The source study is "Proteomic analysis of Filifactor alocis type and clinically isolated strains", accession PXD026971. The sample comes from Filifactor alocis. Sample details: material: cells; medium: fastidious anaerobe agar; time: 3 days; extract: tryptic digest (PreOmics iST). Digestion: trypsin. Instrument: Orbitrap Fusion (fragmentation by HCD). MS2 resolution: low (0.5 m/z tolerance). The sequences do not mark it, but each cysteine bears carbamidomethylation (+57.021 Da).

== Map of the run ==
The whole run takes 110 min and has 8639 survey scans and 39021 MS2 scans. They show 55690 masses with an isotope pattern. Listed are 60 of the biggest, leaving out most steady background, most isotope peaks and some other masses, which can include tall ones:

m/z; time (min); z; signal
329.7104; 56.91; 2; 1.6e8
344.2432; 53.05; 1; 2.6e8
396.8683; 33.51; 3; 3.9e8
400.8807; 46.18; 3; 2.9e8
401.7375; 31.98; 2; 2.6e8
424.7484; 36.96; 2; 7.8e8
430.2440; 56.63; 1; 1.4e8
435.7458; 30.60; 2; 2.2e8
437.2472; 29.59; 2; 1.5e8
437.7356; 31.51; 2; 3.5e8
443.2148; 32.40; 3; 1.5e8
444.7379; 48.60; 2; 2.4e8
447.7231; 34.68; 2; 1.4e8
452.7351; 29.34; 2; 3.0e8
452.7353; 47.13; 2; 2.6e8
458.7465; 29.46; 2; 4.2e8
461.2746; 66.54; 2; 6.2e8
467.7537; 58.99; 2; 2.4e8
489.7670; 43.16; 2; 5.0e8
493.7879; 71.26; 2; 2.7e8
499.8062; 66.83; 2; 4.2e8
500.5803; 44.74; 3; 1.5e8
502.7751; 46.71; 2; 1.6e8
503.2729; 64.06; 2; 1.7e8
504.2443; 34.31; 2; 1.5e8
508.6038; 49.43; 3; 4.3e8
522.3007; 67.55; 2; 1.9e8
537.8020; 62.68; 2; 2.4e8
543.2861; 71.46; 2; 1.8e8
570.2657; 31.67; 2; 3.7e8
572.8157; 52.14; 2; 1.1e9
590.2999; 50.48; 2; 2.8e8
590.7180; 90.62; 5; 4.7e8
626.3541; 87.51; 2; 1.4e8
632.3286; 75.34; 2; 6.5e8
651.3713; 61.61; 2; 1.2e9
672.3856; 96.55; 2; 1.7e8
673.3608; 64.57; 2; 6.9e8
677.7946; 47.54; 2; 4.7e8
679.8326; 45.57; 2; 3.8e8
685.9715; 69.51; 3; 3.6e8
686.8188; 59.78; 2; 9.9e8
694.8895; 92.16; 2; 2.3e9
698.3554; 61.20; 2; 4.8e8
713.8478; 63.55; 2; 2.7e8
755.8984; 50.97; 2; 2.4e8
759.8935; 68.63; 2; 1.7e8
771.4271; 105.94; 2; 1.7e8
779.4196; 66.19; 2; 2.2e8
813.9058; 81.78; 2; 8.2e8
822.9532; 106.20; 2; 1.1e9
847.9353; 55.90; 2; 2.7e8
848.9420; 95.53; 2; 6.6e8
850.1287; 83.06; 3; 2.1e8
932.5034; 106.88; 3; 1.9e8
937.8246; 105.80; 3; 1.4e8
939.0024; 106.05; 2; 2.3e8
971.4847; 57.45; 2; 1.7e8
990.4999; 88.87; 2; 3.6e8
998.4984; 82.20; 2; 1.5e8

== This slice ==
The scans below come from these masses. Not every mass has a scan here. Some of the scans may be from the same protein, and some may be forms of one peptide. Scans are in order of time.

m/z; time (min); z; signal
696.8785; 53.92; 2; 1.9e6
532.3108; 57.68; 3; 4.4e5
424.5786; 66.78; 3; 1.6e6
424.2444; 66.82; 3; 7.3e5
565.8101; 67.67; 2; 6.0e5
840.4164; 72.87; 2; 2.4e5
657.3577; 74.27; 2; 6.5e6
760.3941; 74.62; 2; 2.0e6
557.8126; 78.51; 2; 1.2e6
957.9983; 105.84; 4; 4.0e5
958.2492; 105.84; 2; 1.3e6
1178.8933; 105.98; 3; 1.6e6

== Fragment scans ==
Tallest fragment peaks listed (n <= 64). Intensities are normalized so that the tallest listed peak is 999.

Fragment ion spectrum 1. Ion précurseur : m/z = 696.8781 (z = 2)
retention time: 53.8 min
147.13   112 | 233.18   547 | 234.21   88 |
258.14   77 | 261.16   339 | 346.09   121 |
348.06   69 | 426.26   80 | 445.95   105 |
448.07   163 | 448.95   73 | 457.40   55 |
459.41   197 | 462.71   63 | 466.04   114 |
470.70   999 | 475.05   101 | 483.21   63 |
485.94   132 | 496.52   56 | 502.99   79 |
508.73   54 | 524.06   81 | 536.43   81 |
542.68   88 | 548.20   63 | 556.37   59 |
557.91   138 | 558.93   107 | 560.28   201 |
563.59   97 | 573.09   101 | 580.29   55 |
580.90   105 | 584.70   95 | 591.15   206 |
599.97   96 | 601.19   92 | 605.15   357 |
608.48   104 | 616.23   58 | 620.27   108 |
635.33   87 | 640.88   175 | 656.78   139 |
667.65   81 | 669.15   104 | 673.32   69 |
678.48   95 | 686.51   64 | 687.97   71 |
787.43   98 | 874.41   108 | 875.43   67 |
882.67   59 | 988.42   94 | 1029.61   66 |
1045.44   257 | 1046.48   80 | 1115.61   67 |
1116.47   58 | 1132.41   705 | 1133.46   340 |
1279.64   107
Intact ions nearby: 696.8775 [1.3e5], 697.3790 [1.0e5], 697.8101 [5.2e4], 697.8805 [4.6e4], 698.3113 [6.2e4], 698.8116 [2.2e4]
Candidate sequences:
  IFSGNSNITLAQK, 99%
Source protein: Ribose-phosphate pyrophosphokinase (prs, D6GSL8)
Annotated peaks:
- y1, 147.13
- a2, 233.18
- y2-NH3, 258.14
- b2, 261.16
- y3, 346.09
- b3, 348.06
- y4, 459.41
- y9-H2O²⁺, 485.94
- y11-H2O²⁺, 557.91
- y5, 560.28
- y6, 673.32
- prec-H2O²⁺, 687.97
- y7, 787.43
- y8, 874.41
- y8 iso1, 875.43
- y9, 988.42
- b10-H2O, 1029.61
- y10, 1045.44
- y10 iso1, 1046.48
- y11-NH3, 1115.61
- y11-NH3 iso1, 1116.47
- y11, 1132.41
- y11 iso1, 1133.46
- y12, 1279.64

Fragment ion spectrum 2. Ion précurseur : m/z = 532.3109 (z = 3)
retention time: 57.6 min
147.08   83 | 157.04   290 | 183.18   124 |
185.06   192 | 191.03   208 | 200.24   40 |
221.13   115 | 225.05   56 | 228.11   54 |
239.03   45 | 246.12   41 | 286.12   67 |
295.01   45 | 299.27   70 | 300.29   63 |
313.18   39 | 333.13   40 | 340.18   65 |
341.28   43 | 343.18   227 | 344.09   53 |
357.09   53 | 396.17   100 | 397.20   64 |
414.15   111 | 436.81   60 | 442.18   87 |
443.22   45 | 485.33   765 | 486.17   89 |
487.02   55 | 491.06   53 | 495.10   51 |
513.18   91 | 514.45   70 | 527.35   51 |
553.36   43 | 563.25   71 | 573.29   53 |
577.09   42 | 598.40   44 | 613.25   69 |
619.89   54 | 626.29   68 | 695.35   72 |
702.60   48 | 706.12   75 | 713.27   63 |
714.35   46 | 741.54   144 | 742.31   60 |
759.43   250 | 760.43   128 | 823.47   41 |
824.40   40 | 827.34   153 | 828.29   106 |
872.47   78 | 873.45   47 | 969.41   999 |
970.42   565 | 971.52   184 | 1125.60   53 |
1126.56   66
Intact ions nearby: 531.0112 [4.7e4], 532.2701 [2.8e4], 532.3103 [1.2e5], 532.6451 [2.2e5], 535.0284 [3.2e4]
Candidate sequences:
  IADGLGVPLGEAQVKK, 99%
Source protein: Ribose-phosphate pyrophosphokinase (prs, D6GSL8)
Annotated peaks:
- y1, 147.08
- a2, 157.04
- b2, 185.06
- b4, 357.09
- y8²⁺, 436.81
- a5, 442.18
- y9²⁺, 485.33
- b6, 527.35
- y11²⁺, 563.25
- y5, 573.29
- y12²⁺, 619.89
- b7, 626.29
- y15²⁺, 741.54
- y7, 759.43
- y7 iso1, 760.43
- y8, 872.47
- y8 iso1, 873.45
- y9, 969.41
- y9 iso1, 970.42
- y11, 1125.60

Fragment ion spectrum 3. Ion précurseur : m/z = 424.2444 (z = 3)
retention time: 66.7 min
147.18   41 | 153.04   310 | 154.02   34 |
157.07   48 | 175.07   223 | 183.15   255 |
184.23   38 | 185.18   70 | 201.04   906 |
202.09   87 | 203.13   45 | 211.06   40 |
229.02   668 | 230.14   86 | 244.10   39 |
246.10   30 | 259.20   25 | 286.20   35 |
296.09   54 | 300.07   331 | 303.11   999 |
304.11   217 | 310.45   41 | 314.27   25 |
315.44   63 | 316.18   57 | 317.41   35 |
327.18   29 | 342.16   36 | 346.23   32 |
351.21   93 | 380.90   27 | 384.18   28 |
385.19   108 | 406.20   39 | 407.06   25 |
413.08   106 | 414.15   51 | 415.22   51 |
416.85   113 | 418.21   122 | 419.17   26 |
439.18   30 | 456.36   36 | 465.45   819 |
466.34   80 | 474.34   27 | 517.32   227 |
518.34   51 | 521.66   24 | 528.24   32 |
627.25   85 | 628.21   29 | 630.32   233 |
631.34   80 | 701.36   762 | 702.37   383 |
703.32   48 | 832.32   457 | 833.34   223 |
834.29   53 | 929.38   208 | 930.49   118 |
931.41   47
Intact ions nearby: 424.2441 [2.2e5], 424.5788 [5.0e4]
Candidate sequences:
  LDIPMAIVDKR, 99%
Source protein: Ribose-phosphate pyrophosphokinase (prs, D6GSL8)
Annotated peaks:
- y1-H2O, 157.07
- y1, 175.07
- a2, 201.04
- b2, 229.02
- y2, 303.11
- b3, 342.16
- y6²⁺, 351.21
- y7²⁺, 416.85
- y3, 418.21
- y3 iso1, 419.17
- b4, 439.18
- y8²⁺, 465.45
- y4, 517.32
- y4 iso1, 518.34
- y9²⁺, 521.66
- y5, 630.32
- y5 iso1, 631.34
- y6, 701.36
- y6 iso1, 702.37
- y7, 832.32
- y7 iso1, 833.34
- y8, 929.38
- y8 iso1, 930.49

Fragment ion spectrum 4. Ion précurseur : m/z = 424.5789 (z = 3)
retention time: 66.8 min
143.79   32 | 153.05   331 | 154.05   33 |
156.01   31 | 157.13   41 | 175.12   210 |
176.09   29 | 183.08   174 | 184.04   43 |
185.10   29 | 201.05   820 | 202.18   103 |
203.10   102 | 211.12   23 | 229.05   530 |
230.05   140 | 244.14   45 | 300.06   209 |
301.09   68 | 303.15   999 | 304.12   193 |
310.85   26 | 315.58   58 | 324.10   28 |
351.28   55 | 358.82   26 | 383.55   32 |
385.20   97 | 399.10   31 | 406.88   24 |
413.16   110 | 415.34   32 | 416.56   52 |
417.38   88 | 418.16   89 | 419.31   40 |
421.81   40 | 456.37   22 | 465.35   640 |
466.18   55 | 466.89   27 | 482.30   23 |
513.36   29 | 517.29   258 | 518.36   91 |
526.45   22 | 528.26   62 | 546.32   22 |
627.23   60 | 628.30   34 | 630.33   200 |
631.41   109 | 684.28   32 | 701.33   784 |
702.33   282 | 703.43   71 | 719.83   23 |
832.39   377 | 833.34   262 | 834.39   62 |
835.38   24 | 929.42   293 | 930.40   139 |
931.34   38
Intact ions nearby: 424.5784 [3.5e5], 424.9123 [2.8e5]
Candidate sequences:
  LDIPMAIVDKR selected as M+1, 99%
Source protein: Ribose-phosphate pyrophosphokinase (prs, D6GSL8)
Annotated peaks:
- y1, 175.12
- a2, 201.05
- b2, 229.05
- y2, 303.15
- y5²⁺, 315.58
- b3-H2O, 324.10
- y6²⁺, 351.28
- y3, 418.16
- y8²⁺, 465.35
- y4, 517.29
- y4 iso1, 518.36
- y5, 630.33
- y5 iso1, 631.41
- y6, 701.33
- y6 iso1, 702.33
- y7, 832.39
- y7 iso1, 833.34
- y8, 929.42
- y8 iso1, 930.40

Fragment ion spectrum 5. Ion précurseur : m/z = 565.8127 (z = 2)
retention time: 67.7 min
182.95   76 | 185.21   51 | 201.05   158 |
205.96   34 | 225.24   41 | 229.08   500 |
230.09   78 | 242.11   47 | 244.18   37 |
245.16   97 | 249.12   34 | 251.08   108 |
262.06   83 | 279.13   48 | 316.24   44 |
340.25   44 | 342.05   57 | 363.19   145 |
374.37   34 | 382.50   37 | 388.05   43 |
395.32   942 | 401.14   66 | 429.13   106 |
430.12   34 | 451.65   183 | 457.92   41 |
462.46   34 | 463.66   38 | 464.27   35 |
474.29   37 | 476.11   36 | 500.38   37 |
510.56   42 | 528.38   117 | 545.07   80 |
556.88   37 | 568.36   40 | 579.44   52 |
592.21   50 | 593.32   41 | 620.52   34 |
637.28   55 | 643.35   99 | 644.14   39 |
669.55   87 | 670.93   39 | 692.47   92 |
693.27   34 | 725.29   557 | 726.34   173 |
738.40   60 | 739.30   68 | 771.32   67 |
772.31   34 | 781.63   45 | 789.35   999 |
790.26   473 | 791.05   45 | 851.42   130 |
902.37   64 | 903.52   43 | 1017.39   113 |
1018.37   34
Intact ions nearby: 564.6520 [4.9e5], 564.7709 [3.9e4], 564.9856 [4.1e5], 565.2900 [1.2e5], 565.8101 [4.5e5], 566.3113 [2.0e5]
Compared with scan 3, this peptide measures about 140.10 Da lighter. Shared peaks include scan 3's b2 and b3. Moved by the same mass, divided by the ion's charge: scan 3's y7 to 692.47 (y6 here), y8 to 789.35 (y7 here), y8²⁺ to 395.32 (y7²⁺ here), y9²⁺ to 451.65 (y8²⁺ here).
Candidate sequences:
  LDIPM(ox)AIVDK, 99%
Source protein: Ribose-phosphate pyrophosphokinase (prs, D6GSL8)
Annotated peaks:
- a2, 201.05
- b2, 229.08
- y2-NH3, 245.16
- y2, 262.06
- b3, 342.05
- y7²⁺, 395.32
- y8²⁺, 451.65
- y4, 474.29
- y5-NH3, 528.38
- y5, 545.07
- b5-H2O, 568.36
- y6, 692.47
- y7-H2O, 771.32
- y7, 789.35
- y7 iso1, 790.26
- b8-H2O, 851.42
- y8, 902.37
- y8 iso1, 903.52
- y9, 1017.39
- y9 iso1, 1018.37

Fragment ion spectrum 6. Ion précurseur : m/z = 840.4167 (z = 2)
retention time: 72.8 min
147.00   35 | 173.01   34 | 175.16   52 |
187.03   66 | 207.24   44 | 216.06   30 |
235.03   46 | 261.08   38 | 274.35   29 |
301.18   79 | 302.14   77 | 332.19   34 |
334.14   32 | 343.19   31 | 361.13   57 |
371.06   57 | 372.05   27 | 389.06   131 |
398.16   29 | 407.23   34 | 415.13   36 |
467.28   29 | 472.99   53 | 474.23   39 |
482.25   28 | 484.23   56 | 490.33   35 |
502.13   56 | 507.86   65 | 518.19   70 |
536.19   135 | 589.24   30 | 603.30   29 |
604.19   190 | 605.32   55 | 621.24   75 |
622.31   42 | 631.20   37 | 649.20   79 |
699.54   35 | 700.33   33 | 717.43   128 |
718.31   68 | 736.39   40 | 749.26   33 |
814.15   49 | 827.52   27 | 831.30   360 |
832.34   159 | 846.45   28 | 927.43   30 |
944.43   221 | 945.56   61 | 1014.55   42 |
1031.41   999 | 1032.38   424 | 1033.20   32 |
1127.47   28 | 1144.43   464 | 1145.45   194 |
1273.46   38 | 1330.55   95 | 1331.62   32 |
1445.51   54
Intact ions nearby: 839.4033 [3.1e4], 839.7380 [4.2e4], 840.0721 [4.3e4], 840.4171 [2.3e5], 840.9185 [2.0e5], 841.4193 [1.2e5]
Candidate sequences:
  FSDGEISININESVR, 99%
Source protein: Ribose-phosphate pyrophosphokinase (prs, D6GSL8)
Annotated peaks:
- y1, 175.16
- b2, 235.03
- y3-H2O, 343.19
- y3, 361.13
- b4-H2O, 389.06
- b5-H2O, 518.19
- b5, 536.19
- y5, 604.19
- y5 iso1, 605.32
- a6, 621.24
- b6-H2O, 631.20
- b6, 649.20
- y6, 717.43
- y8-NH3, 927.43
- y8, 944.43
- y8 iso1, 945.56
- y9, 1031.41
- y9 iso1, 1032.38
- y10-NH3, 1127.47
- y10, 1144.43
- y10 iso1, 1145.45
- y12, 1330.55
- y12 iso1, 1331.62

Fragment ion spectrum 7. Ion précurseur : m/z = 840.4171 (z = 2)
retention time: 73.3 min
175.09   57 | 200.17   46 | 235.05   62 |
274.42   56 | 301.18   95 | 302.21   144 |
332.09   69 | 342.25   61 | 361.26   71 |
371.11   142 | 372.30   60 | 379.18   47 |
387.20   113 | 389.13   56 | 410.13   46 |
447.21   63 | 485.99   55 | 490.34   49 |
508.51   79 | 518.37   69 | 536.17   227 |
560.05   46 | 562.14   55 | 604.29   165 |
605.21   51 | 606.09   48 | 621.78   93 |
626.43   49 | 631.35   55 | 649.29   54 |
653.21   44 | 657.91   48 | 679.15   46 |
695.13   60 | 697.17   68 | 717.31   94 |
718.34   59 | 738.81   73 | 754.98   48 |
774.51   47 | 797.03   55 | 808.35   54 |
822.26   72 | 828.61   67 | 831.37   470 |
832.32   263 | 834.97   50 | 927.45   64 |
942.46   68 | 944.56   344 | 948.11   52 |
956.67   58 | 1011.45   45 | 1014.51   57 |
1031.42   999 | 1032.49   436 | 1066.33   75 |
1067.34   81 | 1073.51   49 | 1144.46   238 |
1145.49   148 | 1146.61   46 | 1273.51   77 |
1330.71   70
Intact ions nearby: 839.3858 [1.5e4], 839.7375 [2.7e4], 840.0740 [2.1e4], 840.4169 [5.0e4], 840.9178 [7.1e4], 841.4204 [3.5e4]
The same precursor as scan 6 and at about the same time. The peaks in common include that scan's y1, y3, y5, y6, y8, y9, y10 and y12.
Candidate sequences:
  FSDGEISININESVR, 99%
Source protein: Ribose-phosphate pyrophosphokinase (prs, D6GSL8)
Annotated peaks:
- y1, 175.09
- b2, 235.05
- b3-H2O, 332.09
- y3, 361.26
- a4, 379.18
- b4-H2O, 389.13
- y4, 490.34
- b5, 536.17
- y5, 604.29
- y5 iso1, 605.21
- b6-H2O, 631.35
- b6, 649.29
- y6, 717.31
- y8-NH3, 927.45
- y8, 944.56
- y9-NH3, 1014.51
- y9, 1031.42
- y9 iso1, 1032.49
- y10, 1144.46
- y10 iso1, 1145.49
- y11, 1273.51
- y12, 1330.71

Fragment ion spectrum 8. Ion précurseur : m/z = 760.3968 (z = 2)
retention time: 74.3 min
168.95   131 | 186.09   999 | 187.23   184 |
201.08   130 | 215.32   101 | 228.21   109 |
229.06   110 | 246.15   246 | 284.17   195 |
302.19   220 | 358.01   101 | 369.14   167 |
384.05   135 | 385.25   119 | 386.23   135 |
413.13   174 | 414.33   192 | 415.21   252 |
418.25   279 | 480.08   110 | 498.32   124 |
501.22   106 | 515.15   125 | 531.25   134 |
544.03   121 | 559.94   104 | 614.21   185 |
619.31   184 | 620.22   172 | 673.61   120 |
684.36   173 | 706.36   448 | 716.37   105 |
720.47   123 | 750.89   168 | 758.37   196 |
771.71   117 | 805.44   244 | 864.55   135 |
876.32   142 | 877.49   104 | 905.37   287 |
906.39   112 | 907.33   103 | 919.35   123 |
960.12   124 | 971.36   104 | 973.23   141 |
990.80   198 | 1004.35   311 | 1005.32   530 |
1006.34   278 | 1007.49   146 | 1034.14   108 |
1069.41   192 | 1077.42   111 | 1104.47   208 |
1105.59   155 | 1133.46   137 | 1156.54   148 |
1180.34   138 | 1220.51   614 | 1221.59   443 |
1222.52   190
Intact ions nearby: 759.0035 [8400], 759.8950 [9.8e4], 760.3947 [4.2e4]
Candidate sequences:
  ANISEVM(ox)NIIGDVK selected as M+1, 99%
Source protein: Ribose-phosphate pyrophosphokinase (prs, D6GSL8)
Annotated peaks:
- b2-NH3, 168.95
- b2, 186.09
- y2-NH3, 229.06
- y2, 246.15
- b4-NH3, 369.14
- b4, 386.23
- y4, 418.25
- b5, 515.15
- y5, 531.25
- b6, 614.21
- prec-H2O²⁺, 750.89
- y7, 758.37
- y8, 905.37
- y8 iso1, 906.39
- b9-NH3, 971.36
- y9, 1004.35
- y10, 1133.46
- y11, 1220.51
- y11 iso1, 1221.59

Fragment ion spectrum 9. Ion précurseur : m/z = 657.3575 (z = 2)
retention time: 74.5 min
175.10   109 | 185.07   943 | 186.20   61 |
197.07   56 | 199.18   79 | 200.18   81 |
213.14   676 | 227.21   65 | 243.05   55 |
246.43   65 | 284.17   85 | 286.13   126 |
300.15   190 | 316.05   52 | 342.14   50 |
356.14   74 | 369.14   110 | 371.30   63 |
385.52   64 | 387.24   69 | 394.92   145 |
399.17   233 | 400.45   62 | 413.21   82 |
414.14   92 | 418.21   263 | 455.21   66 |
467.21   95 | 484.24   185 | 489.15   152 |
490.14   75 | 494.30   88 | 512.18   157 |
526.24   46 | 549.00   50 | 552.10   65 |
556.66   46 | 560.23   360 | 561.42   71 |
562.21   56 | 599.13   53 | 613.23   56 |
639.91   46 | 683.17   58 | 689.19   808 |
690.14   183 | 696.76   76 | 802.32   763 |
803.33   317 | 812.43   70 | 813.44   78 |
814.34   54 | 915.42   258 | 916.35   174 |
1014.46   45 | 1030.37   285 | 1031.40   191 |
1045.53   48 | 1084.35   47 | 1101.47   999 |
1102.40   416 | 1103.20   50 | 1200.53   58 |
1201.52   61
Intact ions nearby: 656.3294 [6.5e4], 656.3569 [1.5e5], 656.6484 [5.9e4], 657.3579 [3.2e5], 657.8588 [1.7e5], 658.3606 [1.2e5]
Candidate sequences:
  LVADLIEAAGADR, 99%
Source protein: Ribose-phosphate pyrophosphokinase (prs, D6GSL8)
Annotated peaks:
- y1, 175.10
- a2, 185.07
- b2, 213.14
- b3, 284.17
- a4, 371.30
- b4, 399.17
- y4, 418.21
- a5, 484.24
- y5, 489.15
- b5-H2O, 494.30
- b5, 512.18
- y6, 560.23
- y6 iso1, 561.42
- y7, 689.19
- y7 iso1, 690.14
- y8, 802.32
- y8 iso1, 803.33
- y9, 915.42
- y9 iso1, 916.35
- y10, 1030.37
- y10 iso1, 1031.40
- y11-NH3, 1084.35
- y11, 1101.47
- y11 iso1, 1102.40
- y12, 1200.53

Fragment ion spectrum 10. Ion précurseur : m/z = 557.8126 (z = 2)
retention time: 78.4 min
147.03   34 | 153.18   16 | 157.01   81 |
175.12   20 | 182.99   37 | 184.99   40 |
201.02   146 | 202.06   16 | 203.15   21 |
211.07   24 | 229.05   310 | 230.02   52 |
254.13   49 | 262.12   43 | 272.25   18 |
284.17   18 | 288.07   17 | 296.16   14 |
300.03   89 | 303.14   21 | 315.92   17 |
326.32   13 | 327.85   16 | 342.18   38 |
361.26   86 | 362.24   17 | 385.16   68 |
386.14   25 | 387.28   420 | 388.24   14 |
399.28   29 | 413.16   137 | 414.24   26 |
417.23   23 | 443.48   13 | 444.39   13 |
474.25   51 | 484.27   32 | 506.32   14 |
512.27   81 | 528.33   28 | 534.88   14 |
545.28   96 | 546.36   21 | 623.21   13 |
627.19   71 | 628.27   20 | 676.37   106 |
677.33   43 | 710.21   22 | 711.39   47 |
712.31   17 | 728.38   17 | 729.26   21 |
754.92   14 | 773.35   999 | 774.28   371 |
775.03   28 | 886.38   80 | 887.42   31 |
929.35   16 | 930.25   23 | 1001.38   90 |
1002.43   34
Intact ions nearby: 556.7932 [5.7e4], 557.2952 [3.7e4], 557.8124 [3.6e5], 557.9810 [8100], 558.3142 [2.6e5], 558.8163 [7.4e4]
Against scan 5, this peptide measures about 16.00 Da lighter. Recurring here: that scan's b2, b3, y2, y4 and y5. Moved by the same mass, divided by the ion's charge: that scan's y6 to 676.37, y7 to 773.35, y7²⁺ to 387.28, y8 to 886.38, y9 to 1001.38.
Candidate sequences:
  LDIPMAIVDK, 99%
Source protein: Ribose-phosphate pyrophosphokinase (prs, D6GSL8)
Annotated peaks:
- y1, 147.03
- a2, 201.02
- b2-H2O, 211.07
- b2, 229.05
- y2, 262.12
- b3, 342.18
- y3, 361.26
- y3 iso1, 362.24
- y7²⁺, 387.28
- y4, 474.25
- y5-NH3, 528.33
- y5, 545.28
- y5 iso1, 546.36
- y6, 676.37
- y6 iso1, 677.33
- y7, 773.35
- y7 iso1, 774.28
- y8, 886.38
- y8 iso1, 887.42
- y9, 1001.38
- y9 iso1, 1002.43

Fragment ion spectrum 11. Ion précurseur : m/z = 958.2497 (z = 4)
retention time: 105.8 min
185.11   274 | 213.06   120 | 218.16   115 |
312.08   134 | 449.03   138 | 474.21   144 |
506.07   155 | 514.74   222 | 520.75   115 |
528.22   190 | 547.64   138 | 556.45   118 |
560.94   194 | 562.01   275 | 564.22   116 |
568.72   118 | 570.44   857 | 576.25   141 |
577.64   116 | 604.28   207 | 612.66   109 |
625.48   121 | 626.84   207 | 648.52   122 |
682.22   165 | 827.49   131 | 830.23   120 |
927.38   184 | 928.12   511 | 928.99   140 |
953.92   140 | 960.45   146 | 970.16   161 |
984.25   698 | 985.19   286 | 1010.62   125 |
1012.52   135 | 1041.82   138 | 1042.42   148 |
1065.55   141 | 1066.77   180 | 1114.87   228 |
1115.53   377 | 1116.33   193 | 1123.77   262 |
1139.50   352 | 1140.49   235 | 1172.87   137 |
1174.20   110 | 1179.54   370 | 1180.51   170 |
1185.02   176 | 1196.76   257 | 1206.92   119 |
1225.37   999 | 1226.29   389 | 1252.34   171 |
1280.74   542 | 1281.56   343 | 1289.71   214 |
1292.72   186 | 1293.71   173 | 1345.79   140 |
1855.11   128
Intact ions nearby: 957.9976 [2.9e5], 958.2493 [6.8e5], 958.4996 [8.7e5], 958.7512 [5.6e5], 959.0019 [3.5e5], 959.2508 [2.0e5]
Candidate sequences:
  VLTM(ox)DLHANQIQGYFDIPVDHLLGGPILVDYFAK selected as M+1, 98%
Source protein: Ribose-phosphate pyrophosphokinase (prs, D6GSL8)
Annotated peaks:
- a2, 185.11
- b2, 213.06
- y2, 218.16
- b8²⁺, 449.03
- b9²⁺, 506.07
- y4, 528.22
- y10²⁺, 562.01
- b10²⁺, 570.44
- b5, 576.25
- b11²⁺, 626.84
- y17²⁺, 927.38
- y18²⁺, 984.25
- y19²⁺, 1041.82
- y9, 1065.55
- y20²⁺, 1115.53
- y30³⁺, 1123.77
- b10, 1139.50
- b10 iso1, 1140.49
- y31³⁺, 1172.87
- y11, 1179.54
- y11 iso1, 1180.51
- y21²⁺, 1196.76
- y22²⁺, 1225.37
- y12, 1292.72
- y12 iso1, 1293.71

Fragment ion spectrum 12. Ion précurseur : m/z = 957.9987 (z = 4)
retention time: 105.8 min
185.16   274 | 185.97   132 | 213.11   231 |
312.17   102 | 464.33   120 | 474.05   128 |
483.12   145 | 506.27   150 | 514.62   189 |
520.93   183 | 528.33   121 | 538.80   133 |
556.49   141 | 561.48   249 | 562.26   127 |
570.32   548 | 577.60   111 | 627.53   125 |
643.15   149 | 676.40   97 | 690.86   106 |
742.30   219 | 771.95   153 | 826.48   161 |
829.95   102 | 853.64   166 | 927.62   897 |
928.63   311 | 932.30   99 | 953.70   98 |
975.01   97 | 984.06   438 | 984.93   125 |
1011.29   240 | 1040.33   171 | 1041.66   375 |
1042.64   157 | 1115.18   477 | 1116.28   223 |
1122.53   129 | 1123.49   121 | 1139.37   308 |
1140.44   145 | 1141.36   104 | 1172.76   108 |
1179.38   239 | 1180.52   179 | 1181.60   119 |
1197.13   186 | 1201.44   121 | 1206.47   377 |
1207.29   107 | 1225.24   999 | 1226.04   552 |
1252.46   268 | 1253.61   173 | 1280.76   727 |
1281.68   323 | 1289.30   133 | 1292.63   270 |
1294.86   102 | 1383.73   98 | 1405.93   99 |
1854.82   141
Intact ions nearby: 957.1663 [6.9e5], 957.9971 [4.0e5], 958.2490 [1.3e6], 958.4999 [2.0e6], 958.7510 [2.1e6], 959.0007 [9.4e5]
Candidate sequences:
  VLTM(ox)DLHANQIQGYFDIPVDHLLGGPILVDYFAK, 99%
Source protein: Ribose-phosphate pyrophosphokinase (prs, D6GSL8)
Annotated peaks:
- b2, 213.11
- b9²⁺, 506.27
- y4, 528.33
- b10²⁺, 570.32
- y5, 643.15
- b12²⁺, 690.86
- y6, 742.30
- y14²⁺, 771.95
- b7, 826.48
- y17²⁺, 927.62
- b16²⁺, 932.30
- prec-H2O⁴⁺, 953.70
- y18-H2O²⁺, 975.01
- y18²⁺, 984.06
- b9, 1011.29
- y19²⁺, 1041.66
- y20²⁺, 1115.18
- y10, 1122.53
- b10, 1139.37
- b10 iso1, 1140.44
- y31³⁺, 1172.76
- y11, 1179.38
- y11 iso1, 1180.52
- y21²⁺, 1197.13
- y32³⁺, 1206.47
- y22²⁺, 1225.24
- b11, 1252.46
- b11 iso1, 1253.61
- y23²⁺, 1289.30
- y12, 1292.63

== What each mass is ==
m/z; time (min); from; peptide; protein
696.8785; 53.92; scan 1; IFSGNSNITLAQK; prs
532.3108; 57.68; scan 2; IADGLGVPLGEAQVKK; prs
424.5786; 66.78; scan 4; LDIPMAIVDKR selected as M+1; prs
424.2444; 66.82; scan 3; LDIPMAIVDKR; prs
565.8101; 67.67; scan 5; LDIPM(ox)AIVDK; prs
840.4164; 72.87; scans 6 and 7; FSDGEISININESVR; prs
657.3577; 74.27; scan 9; LVADLIEAAGADR; prs
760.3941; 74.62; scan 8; ANISEVM(ox)NIIGDVK selected as M+1; prs
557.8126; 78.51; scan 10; LDIPMAIVDK; prs
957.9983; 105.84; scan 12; VLTM(ox)DLHANQIQGYFDIPVDHLLGGPILVDYFAK; prs
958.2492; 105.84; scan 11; VLTM(ox)DLHANQIQGYFDIPVDHLLGGPILVDYFAK selected as M+1; prs
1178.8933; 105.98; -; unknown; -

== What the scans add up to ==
- Scans 1, 2, 3, 4, 5, 6, 7, 8, 9, 10, 11 and 12: 8 peptides of Ribose-phosphate pyrophosphokinase (prs, D6GSL8). These scans cover residues 10-53, 115-161, 187-197 and 201-214 of its 319 residues.